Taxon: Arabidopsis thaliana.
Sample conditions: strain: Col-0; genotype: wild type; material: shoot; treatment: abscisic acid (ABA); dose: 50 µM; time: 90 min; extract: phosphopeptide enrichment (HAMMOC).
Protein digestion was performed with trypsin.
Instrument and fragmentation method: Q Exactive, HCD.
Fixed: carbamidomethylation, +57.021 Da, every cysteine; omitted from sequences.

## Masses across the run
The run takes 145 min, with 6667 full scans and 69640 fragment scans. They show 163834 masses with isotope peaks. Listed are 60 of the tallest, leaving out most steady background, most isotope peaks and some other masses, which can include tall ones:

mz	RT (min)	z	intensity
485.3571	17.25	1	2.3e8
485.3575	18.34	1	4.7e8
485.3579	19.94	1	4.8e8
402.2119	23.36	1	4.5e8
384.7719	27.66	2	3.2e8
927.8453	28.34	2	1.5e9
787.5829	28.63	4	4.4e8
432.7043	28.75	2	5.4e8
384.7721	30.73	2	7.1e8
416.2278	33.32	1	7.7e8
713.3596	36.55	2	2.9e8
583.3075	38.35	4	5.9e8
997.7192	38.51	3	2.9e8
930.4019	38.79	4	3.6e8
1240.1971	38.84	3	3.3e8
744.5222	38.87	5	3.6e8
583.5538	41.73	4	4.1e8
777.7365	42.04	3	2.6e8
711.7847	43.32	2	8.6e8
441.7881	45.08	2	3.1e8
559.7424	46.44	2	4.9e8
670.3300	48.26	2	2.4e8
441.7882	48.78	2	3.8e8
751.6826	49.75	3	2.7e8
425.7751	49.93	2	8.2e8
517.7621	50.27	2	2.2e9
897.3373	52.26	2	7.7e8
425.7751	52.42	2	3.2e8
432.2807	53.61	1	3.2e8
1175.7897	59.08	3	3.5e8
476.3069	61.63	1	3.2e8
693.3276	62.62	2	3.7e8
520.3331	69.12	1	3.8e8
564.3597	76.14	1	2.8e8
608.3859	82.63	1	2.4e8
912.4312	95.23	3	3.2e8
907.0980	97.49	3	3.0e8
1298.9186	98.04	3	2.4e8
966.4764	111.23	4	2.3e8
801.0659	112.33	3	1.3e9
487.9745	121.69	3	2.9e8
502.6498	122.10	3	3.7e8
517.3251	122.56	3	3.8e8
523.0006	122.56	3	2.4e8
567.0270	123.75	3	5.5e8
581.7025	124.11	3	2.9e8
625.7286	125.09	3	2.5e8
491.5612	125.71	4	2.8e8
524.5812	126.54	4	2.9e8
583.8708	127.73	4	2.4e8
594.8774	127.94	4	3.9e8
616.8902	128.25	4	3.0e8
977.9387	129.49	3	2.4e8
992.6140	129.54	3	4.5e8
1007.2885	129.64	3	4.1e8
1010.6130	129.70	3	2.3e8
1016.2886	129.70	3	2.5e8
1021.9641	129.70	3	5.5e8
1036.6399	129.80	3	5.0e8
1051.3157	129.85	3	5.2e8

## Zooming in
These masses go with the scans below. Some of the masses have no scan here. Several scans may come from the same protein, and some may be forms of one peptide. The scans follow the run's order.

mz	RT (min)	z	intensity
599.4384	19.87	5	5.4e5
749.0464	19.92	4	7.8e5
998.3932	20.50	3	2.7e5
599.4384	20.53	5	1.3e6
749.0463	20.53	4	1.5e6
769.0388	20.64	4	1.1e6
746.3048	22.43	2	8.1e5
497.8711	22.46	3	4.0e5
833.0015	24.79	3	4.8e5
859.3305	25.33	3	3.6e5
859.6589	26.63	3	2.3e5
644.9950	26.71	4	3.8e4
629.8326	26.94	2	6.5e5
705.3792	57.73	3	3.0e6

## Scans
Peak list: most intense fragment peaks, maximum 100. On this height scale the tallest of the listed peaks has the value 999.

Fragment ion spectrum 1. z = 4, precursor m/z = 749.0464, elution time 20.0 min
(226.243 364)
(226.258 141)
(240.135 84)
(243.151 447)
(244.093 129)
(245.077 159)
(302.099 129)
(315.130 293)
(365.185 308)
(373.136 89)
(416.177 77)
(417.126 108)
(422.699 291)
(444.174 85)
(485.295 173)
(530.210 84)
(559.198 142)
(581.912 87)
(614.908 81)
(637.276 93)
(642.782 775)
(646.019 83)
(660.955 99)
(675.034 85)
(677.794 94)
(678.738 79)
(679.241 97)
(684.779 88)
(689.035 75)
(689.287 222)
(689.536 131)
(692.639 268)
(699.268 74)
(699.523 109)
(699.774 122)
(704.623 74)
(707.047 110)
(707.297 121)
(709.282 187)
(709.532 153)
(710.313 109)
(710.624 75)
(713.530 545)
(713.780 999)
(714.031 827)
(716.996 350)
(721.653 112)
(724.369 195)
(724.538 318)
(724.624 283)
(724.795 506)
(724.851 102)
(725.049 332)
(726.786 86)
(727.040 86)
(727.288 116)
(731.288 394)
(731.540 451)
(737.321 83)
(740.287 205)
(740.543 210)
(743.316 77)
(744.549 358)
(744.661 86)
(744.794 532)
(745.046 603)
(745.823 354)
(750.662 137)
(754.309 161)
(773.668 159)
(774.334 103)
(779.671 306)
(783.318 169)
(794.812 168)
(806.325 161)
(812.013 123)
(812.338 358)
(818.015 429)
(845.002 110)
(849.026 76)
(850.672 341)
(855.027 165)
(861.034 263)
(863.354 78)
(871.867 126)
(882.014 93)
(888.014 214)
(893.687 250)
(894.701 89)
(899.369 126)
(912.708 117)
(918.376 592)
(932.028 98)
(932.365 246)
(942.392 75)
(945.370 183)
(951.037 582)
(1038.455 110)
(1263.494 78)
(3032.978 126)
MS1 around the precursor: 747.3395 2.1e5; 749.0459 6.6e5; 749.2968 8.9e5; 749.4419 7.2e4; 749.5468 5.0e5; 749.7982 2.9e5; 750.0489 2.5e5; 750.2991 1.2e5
Peaks accounted for: y4 (485.295), y4++ (243.151), y6++ (365.185), y7++ (422.699), y12++ (642.782), y14++ (794.812), y14+++ (530.210), y20+++ (754.309), y21+++ (783.318), y22+++ (812.338), y23+++ (850.672), y24+++ (893.687), y25+++ (932.028), y26+++ (951.037), y26++++ (713.530), y27++++ (731.288), b4 (315.130), b5 (444.174), b6 (559.198), y8-NH3 (942.392), y14-H3PO4++ (745.823), y16-H3PO4++ (871.867), y19-H3PO4++ (1038.455), b16-H3PO4++ (806.325), a5 (416.177), p-H2O++++ (744.549), p-NH3++++ (744.794), int. AGD (244.093), int. GDE (302.099), int. AGDE (373.136), int. GDED (417.126), y26++++ isotope (713.780), y26++++ 2nd isotope (714.031), y27++++ isotope (731.540), p-NH3++++ isotope (745.046), y25+++ isotope (932.365)
Leading candidate: AAGDEDSSSPHVHDHS[+79.9663]PNGGDDEDGRPR (98%)
Source protein: Protein PECTIC ARABINOGALACTAN SYNTHESIS-RELATED (PAGR, Q9LIN9)

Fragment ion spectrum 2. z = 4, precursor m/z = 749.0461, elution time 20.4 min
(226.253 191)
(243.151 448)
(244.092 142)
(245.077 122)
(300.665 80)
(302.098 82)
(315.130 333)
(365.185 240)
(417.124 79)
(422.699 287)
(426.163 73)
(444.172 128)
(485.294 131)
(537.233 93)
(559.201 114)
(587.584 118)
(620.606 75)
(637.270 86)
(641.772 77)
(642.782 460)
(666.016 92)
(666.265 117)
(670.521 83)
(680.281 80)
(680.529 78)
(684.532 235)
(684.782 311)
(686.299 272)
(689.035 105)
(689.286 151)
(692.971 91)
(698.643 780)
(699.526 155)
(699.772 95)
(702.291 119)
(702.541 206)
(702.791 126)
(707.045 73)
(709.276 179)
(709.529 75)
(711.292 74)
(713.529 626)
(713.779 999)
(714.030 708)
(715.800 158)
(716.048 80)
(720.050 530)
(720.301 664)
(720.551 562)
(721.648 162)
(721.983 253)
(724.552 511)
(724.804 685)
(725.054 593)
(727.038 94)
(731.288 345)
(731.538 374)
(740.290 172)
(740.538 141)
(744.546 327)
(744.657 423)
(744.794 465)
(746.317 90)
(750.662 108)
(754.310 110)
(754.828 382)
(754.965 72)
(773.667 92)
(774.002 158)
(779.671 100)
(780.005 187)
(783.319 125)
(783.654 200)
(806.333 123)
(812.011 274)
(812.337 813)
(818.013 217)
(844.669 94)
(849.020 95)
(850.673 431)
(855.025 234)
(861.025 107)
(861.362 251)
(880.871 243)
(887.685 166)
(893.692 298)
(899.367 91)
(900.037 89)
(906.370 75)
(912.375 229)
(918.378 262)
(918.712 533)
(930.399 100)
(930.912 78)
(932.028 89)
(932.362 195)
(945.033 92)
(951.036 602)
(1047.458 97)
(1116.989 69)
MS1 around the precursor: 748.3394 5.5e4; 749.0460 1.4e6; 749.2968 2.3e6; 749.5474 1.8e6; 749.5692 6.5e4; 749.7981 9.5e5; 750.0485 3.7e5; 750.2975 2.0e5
Same precursor as scan 1 and at about the same time. A modification may sit on another residue here, which would move the fragments between the two sites. Shared peaks include scan 1's y20+++, y21+++, y23+++, y24+++, y25+++, y26+++, y26++++ and y27++++.
Peaks accounted for: y4 (485.294), y4++ (243.151), y5++ (300.665), y6++ (365.185), y7++ (422.699), y10++ (537.233), y12++ (642.782), y13++ (686.299), y14++ (754.828), y15++ (812.337), y16++ (880.871), y16+++ (587.584), y17++ (930.399), y17+++ (620.606), y19++ (1047.458), y19+++ (698.643), y20+++ (754.310), y21+++ (783.319), y23+++ (850.673), y24+++ (893.692), y25+++ (932.028), y26+++ (951.036), y26++++ (713.529), y27++++ (731.288), b4 (315.130), b5 (444.172), b6 (559.201), y14-NH3++ (746.317), b5-H2O (426.163), p-H3PO4++++ (724.552), p-H2O++++ (744.546), p-NH3++++ (744.794), int. AGD (244.092), int. GDE (302.098), int. GDED (417.124), y26++++ isotope (713.779), y26++++ 2nd isotope (714.030), p-H3PO4++++ isotope (724.804), p-H3PO4++++ 2nd isotope (725.054), y27++++ isotope (731.538), y21+++ isotope (783.654), y25+++ isotope (932.362)
Leading candidate: AAGDEDSSS[+79.9663]PHVHDHSPNGGDDEDGRPR (55%) / AAGDEDS[+79.9663]SSPHVHDHSPNGGDDEDGRPR (25%) / AAGDEDSS[+79.9663]SPHVHDHSPNGGDDEDGRPR (20%)
The doubt is over which residue is modified.
Source protein: Protein PECTIC ARABINOGALACTAN SYNTHESIS-RELATED (PAGR, Q9LIN9)

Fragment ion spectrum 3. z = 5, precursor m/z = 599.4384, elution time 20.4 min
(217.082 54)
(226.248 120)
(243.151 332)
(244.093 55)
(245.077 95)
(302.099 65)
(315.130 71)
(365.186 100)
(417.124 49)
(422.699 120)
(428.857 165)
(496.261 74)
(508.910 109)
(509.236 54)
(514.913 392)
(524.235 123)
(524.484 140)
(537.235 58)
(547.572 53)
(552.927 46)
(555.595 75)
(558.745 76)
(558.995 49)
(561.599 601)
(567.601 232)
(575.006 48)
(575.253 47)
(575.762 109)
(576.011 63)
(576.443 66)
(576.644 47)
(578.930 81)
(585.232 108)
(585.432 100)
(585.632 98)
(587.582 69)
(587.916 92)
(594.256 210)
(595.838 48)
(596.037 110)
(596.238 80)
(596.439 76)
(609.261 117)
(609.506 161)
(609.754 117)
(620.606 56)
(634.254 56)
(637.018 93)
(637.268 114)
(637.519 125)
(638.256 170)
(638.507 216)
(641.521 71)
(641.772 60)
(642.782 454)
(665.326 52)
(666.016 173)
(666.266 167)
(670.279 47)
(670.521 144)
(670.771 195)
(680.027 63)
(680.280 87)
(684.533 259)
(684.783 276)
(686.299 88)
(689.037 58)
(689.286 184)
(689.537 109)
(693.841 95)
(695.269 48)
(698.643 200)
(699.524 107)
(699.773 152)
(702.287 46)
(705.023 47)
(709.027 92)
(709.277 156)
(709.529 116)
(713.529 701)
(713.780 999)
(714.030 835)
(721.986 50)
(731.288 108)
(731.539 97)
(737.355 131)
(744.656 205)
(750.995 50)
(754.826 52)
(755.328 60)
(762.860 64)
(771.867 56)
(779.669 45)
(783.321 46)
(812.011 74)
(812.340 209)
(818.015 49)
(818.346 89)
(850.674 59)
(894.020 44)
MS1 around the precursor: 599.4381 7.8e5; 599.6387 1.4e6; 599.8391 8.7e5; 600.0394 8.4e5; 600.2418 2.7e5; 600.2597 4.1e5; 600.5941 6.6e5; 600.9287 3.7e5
The same neutral mass as scan 1, at another charge and at about the same time. A modification may sit on another residue here, which would move the fragments between the two sites. The peaks in common include that scan's b4, y4++, y6++, y7++, y12++, y21+++ and y23+++.
Peaks accounted for: y4++ (243.151), y6++ (365.186), y7++ (422.699), y10++ (537.235), y11++ (594.256), y12++ (642.782), y12+++ (428.857), y13++ (686.299), y14++ (754.826), y15++ (812.340), y16+++ (587.582), y17+++ (620.606), y19+++ (698.643), y21+++ (783.321), y23+++ (850.674), y27^5 (585.232), b4 (315.130), p-H2O^5 (595.838), p-NH3^5 (596.037), y27^5 isotope (585.432), y27^5 2nd isotope (585.632), y16+++ isotope (587.916), p-NH3^5 isotope (596.238), p-NH3^5 2nd isotope (596.439), y14++ isotope (755.328)
Leading candidate: AAGDEDSSS[+79.9663]PHVHDHSPNGGDDEDGRPR (65%) / AAGDEDS[+79.9663]SSPHVHDHSPNGGDDEDGRPR (15%) / AAGDEDSS[+79.9663]SPHVHDHSPNGGDDEDGRPR (15%)
The doubt is over which residue is modified.
Source protein: Protein PECTIC ARABINOGALACTAN SYNTHESIS-RELATED (PAGR, Q9LIN9)

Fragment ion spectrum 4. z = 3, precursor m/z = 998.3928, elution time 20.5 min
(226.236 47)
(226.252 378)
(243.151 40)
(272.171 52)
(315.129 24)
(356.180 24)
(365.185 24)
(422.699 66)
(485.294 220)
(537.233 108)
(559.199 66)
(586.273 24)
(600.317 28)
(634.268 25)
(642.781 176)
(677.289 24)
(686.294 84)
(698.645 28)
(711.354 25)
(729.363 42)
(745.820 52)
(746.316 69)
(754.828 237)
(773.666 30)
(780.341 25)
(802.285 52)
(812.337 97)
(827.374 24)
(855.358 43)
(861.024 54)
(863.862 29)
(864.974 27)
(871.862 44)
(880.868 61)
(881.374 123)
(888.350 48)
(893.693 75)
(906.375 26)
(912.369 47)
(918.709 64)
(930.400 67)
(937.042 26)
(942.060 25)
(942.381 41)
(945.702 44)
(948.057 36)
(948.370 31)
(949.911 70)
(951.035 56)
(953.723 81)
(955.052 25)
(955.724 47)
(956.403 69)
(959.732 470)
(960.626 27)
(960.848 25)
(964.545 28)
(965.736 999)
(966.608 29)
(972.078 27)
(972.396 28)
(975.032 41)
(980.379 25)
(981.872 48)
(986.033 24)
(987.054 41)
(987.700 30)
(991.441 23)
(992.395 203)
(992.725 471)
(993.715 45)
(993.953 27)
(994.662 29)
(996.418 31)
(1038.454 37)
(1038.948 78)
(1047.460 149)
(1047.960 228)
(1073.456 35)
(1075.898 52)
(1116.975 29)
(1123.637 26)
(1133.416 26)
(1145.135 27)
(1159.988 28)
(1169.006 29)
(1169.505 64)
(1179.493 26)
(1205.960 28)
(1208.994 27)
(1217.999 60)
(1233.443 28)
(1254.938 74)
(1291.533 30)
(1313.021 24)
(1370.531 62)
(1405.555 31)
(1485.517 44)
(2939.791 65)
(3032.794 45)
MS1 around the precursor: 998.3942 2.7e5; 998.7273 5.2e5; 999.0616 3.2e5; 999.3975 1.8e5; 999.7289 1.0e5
The same neutral mass as scan 1, at another charge. A modification may sit on another residue here, which would move the fragments between the two sites. Recurring here: that scan's b4, b6, y4, y4++, y6++, y7++, y12++ and y26+++.
Peaks accounted for: y2 (272.171), y4 (485.294), y4++ (243.151), y5 (600.317), y6 (729.363), y6++ (365.185), y7++ (422.699), y10 (1073.456), y10++ (537.233), y12++ (642.781), y13++ (686.294), y14++ (754.828), y15++ (812.337), y16++ (880.868), y17++ (930.400), y19++ (1047.460), y22++ (1217.999), y26+++ (951.035), b4 (315.129), b6 (559.199), b12 (1233.443), b14 (1485.517), b18++ (960.848), b24++ (1254.938), y6-H2O (711.354), y6-H2O++ (356.180), y7-NH3 (827.374), y8-NH3 (942.381), y11-H2O (1169.505), y12-NH3++ (634.268), y13-H2O++ (677.289), y14-H2O++ (745.820), y14-NH3++ (746.316), y16-H2O++ (871.862), y19-H2O++ (1038.454), y19-NH3++ (1038.948), y22-H3PO4++ (1169.006), y22-H2O++ (1208.994), b9-H3PO4 (802.285), b19-H2O++ (980.379), b24-H3PO4++ (1205.960), p-H3PO4+++ (965.736), p-H2O+++ (992.395), p-NH3+++ (992.725), int. PHVHD (586.273), y16++ isotope (881.374), y19++ isotope (1047.960)
Leading candidate: AAGDEDSSS[+79.9663]PHVHDHSPNGGDDEDGRPR (50%) / AAGDEDS[+79.9663]SSPHVHDHSPNGGDDEDGRPR (30%) / AAGDEDSS[+79.9663]SPHVHDHSPNGGDDEDGRPR (20%)
The doubt is over which residue is modified.
Source protein: Protein PECTIC ARABINOGALACTAN SYNTHESIS-RELATED (PAGR, Q9LIN9)

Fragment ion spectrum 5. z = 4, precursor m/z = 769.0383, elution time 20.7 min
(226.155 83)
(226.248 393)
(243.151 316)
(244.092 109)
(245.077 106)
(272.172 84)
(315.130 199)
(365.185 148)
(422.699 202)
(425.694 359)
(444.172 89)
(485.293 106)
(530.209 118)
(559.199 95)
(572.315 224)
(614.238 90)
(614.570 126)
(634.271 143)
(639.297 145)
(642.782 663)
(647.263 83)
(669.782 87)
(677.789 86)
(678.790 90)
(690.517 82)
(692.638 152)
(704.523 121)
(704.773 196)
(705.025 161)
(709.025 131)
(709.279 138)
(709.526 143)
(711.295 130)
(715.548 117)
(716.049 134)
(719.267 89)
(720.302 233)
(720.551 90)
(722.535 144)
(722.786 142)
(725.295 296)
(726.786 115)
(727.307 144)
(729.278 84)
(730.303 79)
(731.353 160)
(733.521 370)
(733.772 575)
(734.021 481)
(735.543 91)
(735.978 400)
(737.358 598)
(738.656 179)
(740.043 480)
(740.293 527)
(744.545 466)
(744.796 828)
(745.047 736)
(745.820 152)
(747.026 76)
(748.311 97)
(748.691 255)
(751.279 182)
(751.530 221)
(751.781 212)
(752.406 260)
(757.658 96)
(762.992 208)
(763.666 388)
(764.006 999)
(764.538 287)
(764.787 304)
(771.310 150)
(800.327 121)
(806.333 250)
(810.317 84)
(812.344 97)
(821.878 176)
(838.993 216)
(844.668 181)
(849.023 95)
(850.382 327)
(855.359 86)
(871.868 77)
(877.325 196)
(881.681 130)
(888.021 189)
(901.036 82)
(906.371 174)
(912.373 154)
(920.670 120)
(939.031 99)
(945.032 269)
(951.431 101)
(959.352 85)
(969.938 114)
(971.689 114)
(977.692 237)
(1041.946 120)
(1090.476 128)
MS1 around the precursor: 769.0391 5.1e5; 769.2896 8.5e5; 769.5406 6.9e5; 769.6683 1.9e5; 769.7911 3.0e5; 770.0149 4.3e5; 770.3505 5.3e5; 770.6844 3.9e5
Peaks accounted for: y2 (272.172), y4 (485.293), y4++ (243.151), y6++ (365.185), y7++ (422.699), y12++ (642.782), y14+++ (530.209), y16+++ (614.238), y17+++ (647.263), y19+++ (725.295), y22+++ (838.993), y23+++ (877.325), y25++++ (719.267), y26+++ (977.692), y26++++ (733.521), y27++++ (751.279), b4 (315.130), b5 (444.172), b6 (559.199), y12-NH3++ (634.271), y14-H3PO4++ (745.820), y16-H3PO4++ (871.868), p-H3PO4++++ (744.545), p-H2O++++ (764.538), p-NH3++++ (764.787), int. AGD (244.092), y16+++ isotope (614.570), y26++++ isotope (733.772), y26++++ 2nd isotope (734.021), p-H3PO4++++ isotope (744.796), p-H3PO4++++ 2nd isotope (745.047), y27++++ isotope (751.530), y27++++ 2nd isotope (751.781)
Leading candidate: AAGDEDSSS[+79.9663]PHVHDHS[+79.9663]PNGGDDEDGRPR (45%) / AAGDEDS[+79.9663]SSPHVHDHS[+79.9663]PNGGDDEDGRPR (15%) / AAGDEDSS[+79.9663]SPHVHDHS[+79.9663]PNGGDDEDGRPR (15%) / AAGDEDS[+79.9663]SS[+79.9663]PHVHDHSPNGGDDEDGRPR (5%) / other (20%)
The doubt is over which residue is modified.
Source protein: Protein PECTIC ARABINOGALACTAN SYNTHESIS-RELATED (PAGR, Q9LIN9), if the peptide is right

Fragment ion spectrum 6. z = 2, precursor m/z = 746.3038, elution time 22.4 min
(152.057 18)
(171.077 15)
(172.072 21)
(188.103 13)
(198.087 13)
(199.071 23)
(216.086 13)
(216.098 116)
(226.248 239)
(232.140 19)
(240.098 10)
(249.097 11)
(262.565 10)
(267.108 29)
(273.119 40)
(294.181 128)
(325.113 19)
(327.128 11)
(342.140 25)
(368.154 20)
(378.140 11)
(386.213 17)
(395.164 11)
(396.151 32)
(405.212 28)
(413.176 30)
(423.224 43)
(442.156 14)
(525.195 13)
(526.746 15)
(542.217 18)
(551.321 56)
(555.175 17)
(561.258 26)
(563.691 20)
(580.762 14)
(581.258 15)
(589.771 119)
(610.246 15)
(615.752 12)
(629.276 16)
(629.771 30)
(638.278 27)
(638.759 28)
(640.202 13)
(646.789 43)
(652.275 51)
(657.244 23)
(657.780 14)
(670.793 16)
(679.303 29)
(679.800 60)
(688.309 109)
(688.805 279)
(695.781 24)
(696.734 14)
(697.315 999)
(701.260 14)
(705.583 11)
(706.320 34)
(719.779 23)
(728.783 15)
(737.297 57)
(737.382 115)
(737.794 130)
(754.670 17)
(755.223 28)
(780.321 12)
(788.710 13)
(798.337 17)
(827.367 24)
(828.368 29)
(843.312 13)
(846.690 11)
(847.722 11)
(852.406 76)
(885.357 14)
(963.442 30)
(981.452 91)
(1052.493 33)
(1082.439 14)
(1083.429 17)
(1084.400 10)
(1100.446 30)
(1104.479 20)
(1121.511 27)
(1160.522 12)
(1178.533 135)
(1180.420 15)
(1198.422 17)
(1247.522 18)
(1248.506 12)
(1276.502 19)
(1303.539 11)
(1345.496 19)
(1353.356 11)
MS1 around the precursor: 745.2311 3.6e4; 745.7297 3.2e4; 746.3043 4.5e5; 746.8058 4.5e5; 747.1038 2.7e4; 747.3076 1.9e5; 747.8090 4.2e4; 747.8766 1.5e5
Peaks accounted for: y2 (294.181), y3 (423.224), y4 (551.321), y6 (737.382), y7 (852.406), y8 (981.452), y9 (1052.493), y9++ (526.746), y10++ (610.246), y11 (1276.502), y11++ (638.759), y12++ (695.781), b2 (216.098), b3 (273.119), b6 (640.202), b7 (755.223), b11 (1198.422), b12 (1345.496), y3-H2O (405.212), y8-H2O (963.442), y10-H3PO4 (1121.511), y10-H3PO4++ (561.258), y11-H3PO4 (1178.533), y11-H3PO4++ (589.771), y12-H3PO4++ (646.789), b2-H2O (198.087), b2-NH3 (199.071), b4-H3PO4 (342.140), b5-H3PO4 (413.176), b6-H3PO4 (542.217), b7-H3PO4 (657.244), b9-H3PO4 (843.312), b11-H3PO4 (1100.446), b11-H2O (1180.420), b12-H3PO4 (1247.522), a2 (188.103), p-H3PO4++ (697.315), p-H2O++ (737.297), p-NH3++ (737.794), int. NG (172.072)
Leading candidate: TNGS[+79.9663]AEDGEKEFK (99%)
Source protein: hypothetical protein (AT9943_LOCUS5034, A0A7G2E565)

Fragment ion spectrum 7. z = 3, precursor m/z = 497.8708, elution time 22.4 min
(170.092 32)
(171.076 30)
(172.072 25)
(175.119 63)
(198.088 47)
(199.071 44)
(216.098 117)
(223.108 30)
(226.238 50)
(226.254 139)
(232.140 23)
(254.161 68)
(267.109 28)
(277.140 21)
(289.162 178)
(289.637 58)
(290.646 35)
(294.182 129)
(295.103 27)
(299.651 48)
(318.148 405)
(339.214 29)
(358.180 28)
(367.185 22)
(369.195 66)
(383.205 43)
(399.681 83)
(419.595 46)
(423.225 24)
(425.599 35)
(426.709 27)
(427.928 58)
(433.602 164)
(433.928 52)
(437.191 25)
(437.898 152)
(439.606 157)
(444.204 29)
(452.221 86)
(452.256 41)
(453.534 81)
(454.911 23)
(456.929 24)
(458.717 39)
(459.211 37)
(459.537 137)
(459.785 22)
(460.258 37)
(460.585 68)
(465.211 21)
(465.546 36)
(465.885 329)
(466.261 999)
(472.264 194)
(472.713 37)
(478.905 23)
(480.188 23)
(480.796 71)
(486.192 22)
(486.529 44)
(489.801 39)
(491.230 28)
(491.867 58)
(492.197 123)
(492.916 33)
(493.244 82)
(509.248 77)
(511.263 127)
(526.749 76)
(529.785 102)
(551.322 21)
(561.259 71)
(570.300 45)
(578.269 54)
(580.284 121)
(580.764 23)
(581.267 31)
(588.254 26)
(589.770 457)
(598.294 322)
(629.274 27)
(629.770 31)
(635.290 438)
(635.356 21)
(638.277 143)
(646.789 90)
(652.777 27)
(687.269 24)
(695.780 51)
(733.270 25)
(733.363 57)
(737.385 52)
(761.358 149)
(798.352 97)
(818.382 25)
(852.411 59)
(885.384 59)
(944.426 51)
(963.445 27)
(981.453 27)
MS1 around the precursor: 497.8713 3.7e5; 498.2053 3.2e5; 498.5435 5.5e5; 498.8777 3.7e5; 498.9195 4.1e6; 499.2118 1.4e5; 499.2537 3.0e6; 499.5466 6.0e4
The same neutral mass as scan 6, in a different charge state and at about the same time. Shared peaks include scan 6's y2, y3, y4, y6, y7, y8, y9++ and y12++.
Peaks accounted for: y2 (294.182), y3 (423.225), y4 (551.322), y6 (737.385), y6++ (369.195), y7 (852.411), y7++ (426.709), y8 (981.453), y8++ (491.230), y9++ (526.749), y12++ (695.780), b2 (216.098), y8-H2O (963.445), y10-H3PO4++ (561.259), y11-H3PO4++ (589.770), y12-H3PO4++ (646.789), y12-NH3++ (687.269), b2-H2O (198.088), b2-NH3 (199.071), p-H3PO4+++ (465.211), p-H2O+++ (491.867), p-NH3+++ (492.197)
Leading candidate: TNGS[+79.9663]AEDGEKEFK (99%)
Source protein: hypothetical protein (AT9943_LOCUS5034, A0A7G2E565)

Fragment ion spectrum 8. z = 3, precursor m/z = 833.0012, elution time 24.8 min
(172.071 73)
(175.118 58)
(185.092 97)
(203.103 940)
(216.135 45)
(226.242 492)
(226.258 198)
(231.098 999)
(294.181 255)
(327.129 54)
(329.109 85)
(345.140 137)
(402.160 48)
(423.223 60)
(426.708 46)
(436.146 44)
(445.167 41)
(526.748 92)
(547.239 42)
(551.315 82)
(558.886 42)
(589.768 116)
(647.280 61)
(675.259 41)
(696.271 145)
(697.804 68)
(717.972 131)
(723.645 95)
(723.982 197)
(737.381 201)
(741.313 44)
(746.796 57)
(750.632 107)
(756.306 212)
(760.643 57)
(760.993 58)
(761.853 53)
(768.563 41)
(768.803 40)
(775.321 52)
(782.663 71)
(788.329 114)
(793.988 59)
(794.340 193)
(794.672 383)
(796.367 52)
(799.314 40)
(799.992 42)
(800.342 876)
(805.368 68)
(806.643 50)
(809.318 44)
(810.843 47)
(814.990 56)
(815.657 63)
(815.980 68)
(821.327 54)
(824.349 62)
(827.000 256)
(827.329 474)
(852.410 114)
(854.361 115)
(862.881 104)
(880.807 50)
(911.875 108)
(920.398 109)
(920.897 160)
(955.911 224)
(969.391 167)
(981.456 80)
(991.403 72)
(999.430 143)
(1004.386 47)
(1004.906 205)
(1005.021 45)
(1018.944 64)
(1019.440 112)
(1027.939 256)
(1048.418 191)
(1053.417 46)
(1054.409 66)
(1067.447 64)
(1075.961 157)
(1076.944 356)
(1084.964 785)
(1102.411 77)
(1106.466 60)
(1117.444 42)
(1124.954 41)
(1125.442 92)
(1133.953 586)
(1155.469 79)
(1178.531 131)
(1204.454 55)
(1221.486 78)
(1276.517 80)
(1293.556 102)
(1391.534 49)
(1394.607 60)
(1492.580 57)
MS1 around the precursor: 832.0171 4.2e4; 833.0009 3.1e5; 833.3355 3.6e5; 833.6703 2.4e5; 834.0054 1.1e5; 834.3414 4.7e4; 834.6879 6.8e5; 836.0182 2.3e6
Relative to scan 6, this peptide measures about 1005.39 Da heavier. Recurring here: that scan's y2, y3, y4, y6, y7, y8, y9++ and y11. Shifted by that mass: that scan's b2 to 1221.486 (b12 here).
Peaks accounted for: y2 (294.181), y3 (423.223), y4 (551.315), y6 (737.381), y7 (852.410), y7++ (426.708), y8 (981.456), y9++ (526.748), y11 (1276.517), y12 (1391.534), y12++ (696.271), y13 (1492.580), y13++ (746.796), y14++ (810.843), y15++ (854.361), y16++ (911.875), y17++ (969.391), y18++ (1004.906), y19++ (1048.418), y21++ (1133.953), y21+++ (756.306), y22+++ (799.314), b2 (231.098), b3 (345.140), b4 (402.160), b7 (675.259), b11 (1106.466), b12 (1221.486), b17++ (880.807), b21++ (1102.411), y11-H3PO4 (1178.531), y11-H3PO4++ (589.768), y12-H3PO4 (1293.556), y12-H3PO4++ (647.280), y13-H3PO4 (1394.607), y13-H3PO4++ (697.804), y14-H3PO4++ (761.853), y15-H3PO4++ (805.368), y16-H3PO4++ (862.881), y17-H3PO4++ (920.398), y18-H3PO4++ (955.911), y19-H3PO4++ (999.430), y20-H3PO4++ (1027.939), y21-H3PO4++ (1084.964), y21-H2O++ (1124.954), y21-NH3++ (1125.442), b3-H2O (327.129), b12-NH3 (1204.454), b21-H3PO4++ (1053.417), a2 (203.103), p-H3PO4+++ (800.342), p-H2O+++ (827.000), p-NH3+++ (827.329), int. NG (172.071), int. SK (216.135), y17-H3PO4++ isotope (920.897)
Leading candidate: TENGSADDSKTN[+0.9840]GS[+79.9663]AEDGEKEFK (90%)
Source protein: hypothetical protein (AT9943_LOCUS5034, A0A7G2E565)

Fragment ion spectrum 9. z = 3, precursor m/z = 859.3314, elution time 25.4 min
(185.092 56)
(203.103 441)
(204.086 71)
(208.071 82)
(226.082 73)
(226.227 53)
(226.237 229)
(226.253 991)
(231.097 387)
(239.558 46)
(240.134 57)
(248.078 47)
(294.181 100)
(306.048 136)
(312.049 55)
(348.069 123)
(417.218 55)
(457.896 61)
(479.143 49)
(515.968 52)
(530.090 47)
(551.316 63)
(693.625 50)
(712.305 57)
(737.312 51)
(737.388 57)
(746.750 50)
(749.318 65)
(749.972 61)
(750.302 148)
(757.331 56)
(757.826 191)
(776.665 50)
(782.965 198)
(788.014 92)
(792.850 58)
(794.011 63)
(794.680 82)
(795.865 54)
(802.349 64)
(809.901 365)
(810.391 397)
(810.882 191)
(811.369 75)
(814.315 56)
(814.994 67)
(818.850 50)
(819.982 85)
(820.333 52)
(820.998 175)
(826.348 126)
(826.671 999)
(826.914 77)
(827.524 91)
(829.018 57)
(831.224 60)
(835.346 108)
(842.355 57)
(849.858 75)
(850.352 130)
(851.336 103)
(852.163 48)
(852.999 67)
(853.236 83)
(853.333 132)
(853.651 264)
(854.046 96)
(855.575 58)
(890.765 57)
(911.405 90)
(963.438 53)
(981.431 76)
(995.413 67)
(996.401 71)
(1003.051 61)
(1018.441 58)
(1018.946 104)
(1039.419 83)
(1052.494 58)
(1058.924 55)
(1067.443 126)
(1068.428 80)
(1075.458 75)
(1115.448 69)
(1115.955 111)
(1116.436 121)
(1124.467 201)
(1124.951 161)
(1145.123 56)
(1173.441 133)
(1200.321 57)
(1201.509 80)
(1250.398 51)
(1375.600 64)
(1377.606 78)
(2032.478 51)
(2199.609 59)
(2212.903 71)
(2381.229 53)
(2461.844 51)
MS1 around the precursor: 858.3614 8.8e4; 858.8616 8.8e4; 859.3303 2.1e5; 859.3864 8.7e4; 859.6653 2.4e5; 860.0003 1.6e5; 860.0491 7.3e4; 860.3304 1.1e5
Peaks accounted for: y2 (294.181), y4 (551.316), y6 (737.388), y9 (1052.494), y20++ (1116.436), y21++ (1173.441), b2 (231.097), y8-H2O (963.438), y13-H3PO4++ (737.312), y18-H3PO4++ (995.413), y20-H3PO4++ (1067.443), y21-H3PO4++ (1124.467), a2 (203.103), p-H3PO4+++ (826.671), p-H2O+++ (853.333), p-NH3+++ (853.651)
Leading candidate: TENGSADDSKT[+79.9663]NGS[+79.9663]AEDGEKEFK (30%) / TENGSADDS[+79.9663]KTNGS[+79.9663]AEDGEKEFK (15%) / TENGSADDS[+79.9663]KT[+79.9663]NGSAEDGEKEFK (15%) / other (40%)
The doubt is over which residue is modified.
Source protein: hypothetical protein (AT9943_LOCUS5034, A0A7G2E565), if the peptide is right

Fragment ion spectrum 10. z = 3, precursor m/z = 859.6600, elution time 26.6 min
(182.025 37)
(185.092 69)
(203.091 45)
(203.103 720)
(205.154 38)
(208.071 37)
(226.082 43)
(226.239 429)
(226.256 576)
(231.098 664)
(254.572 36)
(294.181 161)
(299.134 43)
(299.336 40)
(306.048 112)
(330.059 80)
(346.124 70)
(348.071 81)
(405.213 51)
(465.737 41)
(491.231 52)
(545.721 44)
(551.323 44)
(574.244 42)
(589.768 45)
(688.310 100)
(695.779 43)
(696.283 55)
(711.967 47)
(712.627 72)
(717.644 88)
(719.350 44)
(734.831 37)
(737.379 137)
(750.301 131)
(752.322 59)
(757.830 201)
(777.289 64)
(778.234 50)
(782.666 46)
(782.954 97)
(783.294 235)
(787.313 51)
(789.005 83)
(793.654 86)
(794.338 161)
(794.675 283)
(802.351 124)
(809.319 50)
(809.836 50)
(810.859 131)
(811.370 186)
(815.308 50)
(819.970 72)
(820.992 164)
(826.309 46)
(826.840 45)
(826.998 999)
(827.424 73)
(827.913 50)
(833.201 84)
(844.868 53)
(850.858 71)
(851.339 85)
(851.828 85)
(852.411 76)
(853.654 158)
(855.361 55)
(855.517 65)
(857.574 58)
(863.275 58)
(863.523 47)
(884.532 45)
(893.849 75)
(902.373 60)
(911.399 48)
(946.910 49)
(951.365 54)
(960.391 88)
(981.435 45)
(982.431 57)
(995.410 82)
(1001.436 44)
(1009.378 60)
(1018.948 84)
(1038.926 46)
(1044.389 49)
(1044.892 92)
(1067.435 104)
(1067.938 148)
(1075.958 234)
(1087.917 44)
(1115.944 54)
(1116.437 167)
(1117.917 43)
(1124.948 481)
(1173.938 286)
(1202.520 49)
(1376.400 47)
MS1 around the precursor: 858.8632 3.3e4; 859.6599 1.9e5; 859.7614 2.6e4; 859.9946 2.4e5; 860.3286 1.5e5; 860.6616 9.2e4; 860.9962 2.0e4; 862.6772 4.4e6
Compared with scan 8, the neutral mass is about 79.98 Da heavier. The peaks in common include that scan's b2, y2, y4, y6 and y7. Shifted by that mass, divided by the ion's charge: that scan's y21++ to 1173.938, y21+++ to 782.954.
Peaks accounted for: y2 (294.181), y4 (551.323), y6 (737.379), y7 (852.411), y8++ (491.231), y12++ (695.779), y15++ (893.849), y16++ (951.365), y18++ (1044.389), y19++ (1087.917), y20++ (1116.437), y21++ (1173.938), y21+++ (782.954), b2 (231.098), b3 (346.124), b16++ (863.275), y3-H2O (405.213), y11-H3PO4++ (589.768), y15-H3PO4++ (844.868), y16-H3PO4++ (902.373), y18-H3PO4++ (995.410), y19-H3PO4++ (1038.926), y20-H3PO4++ (1067.435), y21-H3PO4++ (1124.948), a2 (203.103), p-H3PO4+++ (826.998), p-H2O+++ (853.654), y12++ isotope (696.283), y21+++ isotope (783.294), y18++ isotope (1044.892), y20-H3PO4++ isotope (1067.938)
Leading candidate: TEN[+0.9840]GSADDS[+79.9663]KTNGS[+79.9663]AEDGEKEFK (90%)
Source protein: hypothetical protein (AT9943_LOCUS5034, A0A7G2E565)

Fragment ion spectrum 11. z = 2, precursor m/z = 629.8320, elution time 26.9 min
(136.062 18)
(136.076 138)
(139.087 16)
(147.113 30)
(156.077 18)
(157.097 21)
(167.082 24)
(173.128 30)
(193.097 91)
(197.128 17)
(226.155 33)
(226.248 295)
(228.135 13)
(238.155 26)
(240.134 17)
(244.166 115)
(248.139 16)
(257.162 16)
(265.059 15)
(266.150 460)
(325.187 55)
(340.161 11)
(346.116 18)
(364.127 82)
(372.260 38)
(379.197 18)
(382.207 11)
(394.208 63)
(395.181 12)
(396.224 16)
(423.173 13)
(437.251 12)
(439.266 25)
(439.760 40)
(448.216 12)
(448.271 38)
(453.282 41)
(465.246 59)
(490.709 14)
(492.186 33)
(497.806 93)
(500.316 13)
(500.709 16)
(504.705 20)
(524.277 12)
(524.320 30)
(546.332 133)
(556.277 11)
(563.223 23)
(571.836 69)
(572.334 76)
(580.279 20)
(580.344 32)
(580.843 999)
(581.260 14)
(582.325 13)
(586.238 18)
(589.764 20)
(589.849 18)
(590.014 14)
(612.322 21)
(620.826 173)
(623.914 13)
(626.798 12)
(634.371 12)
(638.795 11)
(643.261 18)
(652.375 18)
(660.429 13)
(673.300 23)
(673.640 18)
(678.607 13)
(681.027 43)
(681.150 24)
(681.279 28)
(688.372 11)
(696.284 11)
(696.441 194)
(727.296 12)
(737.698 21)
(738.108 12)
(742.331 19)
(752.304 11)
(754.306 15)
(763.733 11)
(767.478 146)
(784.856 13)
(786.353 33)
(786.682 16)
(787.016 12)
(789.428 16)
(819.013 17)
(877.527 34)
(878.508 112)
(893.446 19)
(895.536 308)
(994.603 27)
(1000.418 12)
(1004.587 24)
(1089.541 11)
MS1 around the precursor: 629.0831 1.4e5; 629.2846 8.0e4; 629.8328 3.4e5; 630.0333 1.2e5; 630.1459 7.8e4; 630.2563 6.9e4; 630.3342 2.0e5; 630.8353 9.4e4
Peaks accounted for: y1 (147.113), y2 (244.166), y3 (372.260), y4 (500.316), y6 (696.441), y7 (767.478), y8 (895.536), y8++ (448.271), y9 (994.603), y9++ (497.806), y10++ (546.332), b2 (265.059), b3 (364.127), b4 (492.186), b5 (563.223), y2-H2O (226.155), y8-NH3 (878.508), y8-NH3++ (439.760), b2-H3PO4 (167.082), b3-H3PO4 (266.150), b3-H2O (346.116), b4-H3PO4 (394.208), b5-H3PO4 (465.246), b8-H3PO4 (789.428), p-H3PO4++ (580.843), p-H2O++ (620.826), int. PV (197.128), int. VQ (228.135), int. QK (257.162), int. PVQ (325.187), int. PVQA (396.224), int. PVQK (453.282)
Leading candidate: S[+79.9663]PVQAPVQKPK (99%)
Source protein: hypothetical protein (AT9943_LOCUS5034, A0A7G2E565)

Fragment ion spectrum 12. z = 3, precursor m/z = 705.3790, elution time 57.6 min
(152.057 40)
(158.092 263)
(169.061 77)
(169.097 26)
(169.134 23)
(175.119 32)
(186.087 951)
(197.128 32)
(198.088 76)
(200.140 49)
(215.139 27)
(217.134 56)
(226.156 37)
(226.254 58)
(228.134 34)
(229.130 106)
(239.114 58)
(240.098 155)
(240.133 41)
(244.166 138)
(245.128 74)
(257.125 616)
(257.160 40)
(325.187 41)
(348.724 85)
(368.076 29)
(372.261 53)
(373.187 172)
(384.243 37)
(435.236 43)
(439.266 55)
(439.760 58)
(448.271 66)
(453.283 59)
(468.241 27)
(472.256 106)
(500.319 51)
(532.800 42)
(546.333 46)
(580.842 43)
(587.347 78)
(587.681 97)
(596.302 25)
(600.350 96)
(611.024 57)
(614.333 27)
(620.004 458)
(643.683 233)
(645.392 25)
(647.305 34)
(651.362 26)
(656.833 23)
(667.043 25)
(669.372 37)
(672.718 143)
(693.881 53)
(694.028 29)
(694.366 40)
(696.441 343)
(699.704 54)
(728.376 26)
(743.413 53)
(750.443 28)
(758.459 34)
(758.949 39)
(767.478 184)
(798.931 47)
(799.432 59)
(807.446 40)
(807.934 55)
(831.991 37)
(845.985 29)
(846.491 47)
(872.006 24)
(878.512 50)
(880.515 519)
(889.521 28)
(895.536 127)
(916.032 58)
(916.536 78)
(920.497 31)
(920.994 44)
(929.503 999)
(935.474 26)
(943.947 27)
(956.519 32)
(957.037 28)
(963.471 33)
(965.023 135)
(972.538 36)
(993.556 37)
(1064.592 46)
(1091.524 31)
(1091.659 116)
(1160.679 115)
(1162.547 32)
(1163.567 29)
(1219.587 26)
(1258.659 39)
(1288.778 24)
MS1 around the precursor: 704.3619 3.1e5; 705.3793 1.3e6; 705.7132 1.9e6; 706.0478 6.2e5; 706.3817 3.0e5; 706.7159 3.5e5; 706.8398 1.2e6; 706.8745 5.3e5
Against scan 11, the neutral mass is about 855.47 Da heavier. The peaks in common include that scan's y2, y3, y4, y6, y7, y8, y8++ and y10++. Shifted by that mass: scan 11's b3 to 1219.587 (b11 here).
Peaks accounted for: y2 (244.166), y3 (372.261), y4 (500.319), y6 (696.441), y6++ (348.724), y7 (767.478), y7++ (384.243), y8 (895.536), y8++ (448.271), y10 (1091.659), y10++ (546.333), y11 (1258.659), y12++ (693.881), y13++ (743.413), y14++ (807.446), y16++ (929.503), y16+++ (620.004), y17++ (965.023), y17+++ (643.683), b2 (186.087), b3 (257.125), b7 (728.376), b11 (1219.587), y2-H2O (226.156), y8-NH3 (878.512), y8-NH3++ (439.760), y11-H3PO4 (1160.679), y11-H3PO4++ (580.842), y12-H3PO4 (1288.778), y14-H3PO4++ (758.459), y14-NH3++ (798.931), y15-H3PO4++ (831.991), y16-H3PO4++ (880.515), y16-H2O++ (920.497), y16-NH3++ (920.994), y17-H3PO4++ (916.032), b2-NH3 (169.061), b3-H2O (239.114), b3-NH3 (240.098), a2 (158.092), a3 (229.130), p-H3PO4+++ (672.718), p-NH3+++ (699.704), int. AP (169.097), int. PV-CO (169.134), int. PV (197.128), int. QV-CO (200.140), int. PF-CO (217.134), int. QV (228.134), int. AAP (240.133), int. PF (245.128), int. QK (257.160), int. PVQ (325.187), int. PFQ (373.187), int. PVQK (453.283), int. PFQV (472.256), int. PFQVK (600.350), y14-NH3++ isotope (799.432), y17-H3PO4++ isotope (916.536)
Leading candidate: NAAPFQVKS[+79.9663]PVQAPVQKPK (99%)
Source protein: hypothetical protein (AT9943_LOCUS5034, A0A7G2E565)

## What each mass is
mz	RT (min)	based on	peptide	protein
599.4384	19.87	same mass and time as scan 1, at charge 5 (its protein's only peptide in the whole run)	AAGDEDSSSPHVHDHS[+79.9663]PNGGDDEDGRPR	PAGR (rests on one peptide)
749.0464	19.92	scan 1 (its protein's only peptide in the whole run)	AAGDEDSSSPHVHDHS[+79.9663]PNGGDDEDGRPR	PAGR (rests on one peptide)
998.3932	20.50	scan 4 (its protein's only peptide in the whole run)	AAGDEDSSS[+79.9663]PHVHDHSPNGGDDEDGRPR (site uncertain)	PAGR (rests on one peptide)
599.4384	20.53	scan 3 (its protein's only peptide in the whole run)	AAGDEDSSS[+79.9663]PHVHDHSPNGGDDEDGRPR (site uncertain)	PAGR (rests on one peptide)
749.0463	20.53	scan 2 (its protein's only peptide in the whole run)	AAGDEDSSS[+79.9663]PHVHDHSPNGGDDEDGRPR (site uncertain)	PAGR (rests on one peptide)
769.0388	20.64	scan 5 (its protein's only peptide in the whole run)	AAGDEDSSS[+79.9663]PHVHDHS[+79.9663]PNGGDDEDGRPR (only a guess)	PAGR, if the peptide is right (rests on one peptide)
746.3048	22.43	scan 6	TNGS[+79.9663]AEDGEKEFK	hypothetical protein (A0A7G2E565)
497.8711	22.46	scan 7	TNGS[+79.9663]AEDGEKEFK	hypothetical protein (A0A7G2E565)
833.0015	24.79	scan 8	TENGSADDSKTN[+0.9840]GS[+79.9663]AEDGEKEFK	hypothetical protein (A0A7G2E565)
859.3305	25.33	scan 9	TENGSADDSKT[+79.9663]NGS[+79.9663]AEDGEKEFK (only a guess)	hypothetical protein (A0A7G2E565), if the peptide is right
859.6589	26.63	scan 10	TEN[+0.9840]GSADDS[+79.9663]KTNGS[+79.9663]AEDGEKEFK	hypothetical protein (A0A7G2E565)
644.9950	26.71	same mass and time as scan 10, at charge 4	TEN[+0.9840]GSADDS[+79.9663]KTNGS[+79.9663]AEDGEKEFK	hypothetical protein (A0A7G2E565)
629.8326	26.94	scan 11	S[+79.9663]PVQAPVQKPK	hypothetical protein (A0A7G2E565)
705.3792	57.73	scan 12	NAAPFQVKS[+79.9663]PVQAPVQKPK	hypothetical protein (A0A7G2E565)

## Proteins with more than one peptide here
- Scans 6, 7, 8, 10, 11 and 12: 4 peptides of hypothetical protein (AT9943_LOCUS5034, A0A7G2E565). These scans cover residues 204-222 and 366-388 of its 439 residues. Scan 9 may belong here too.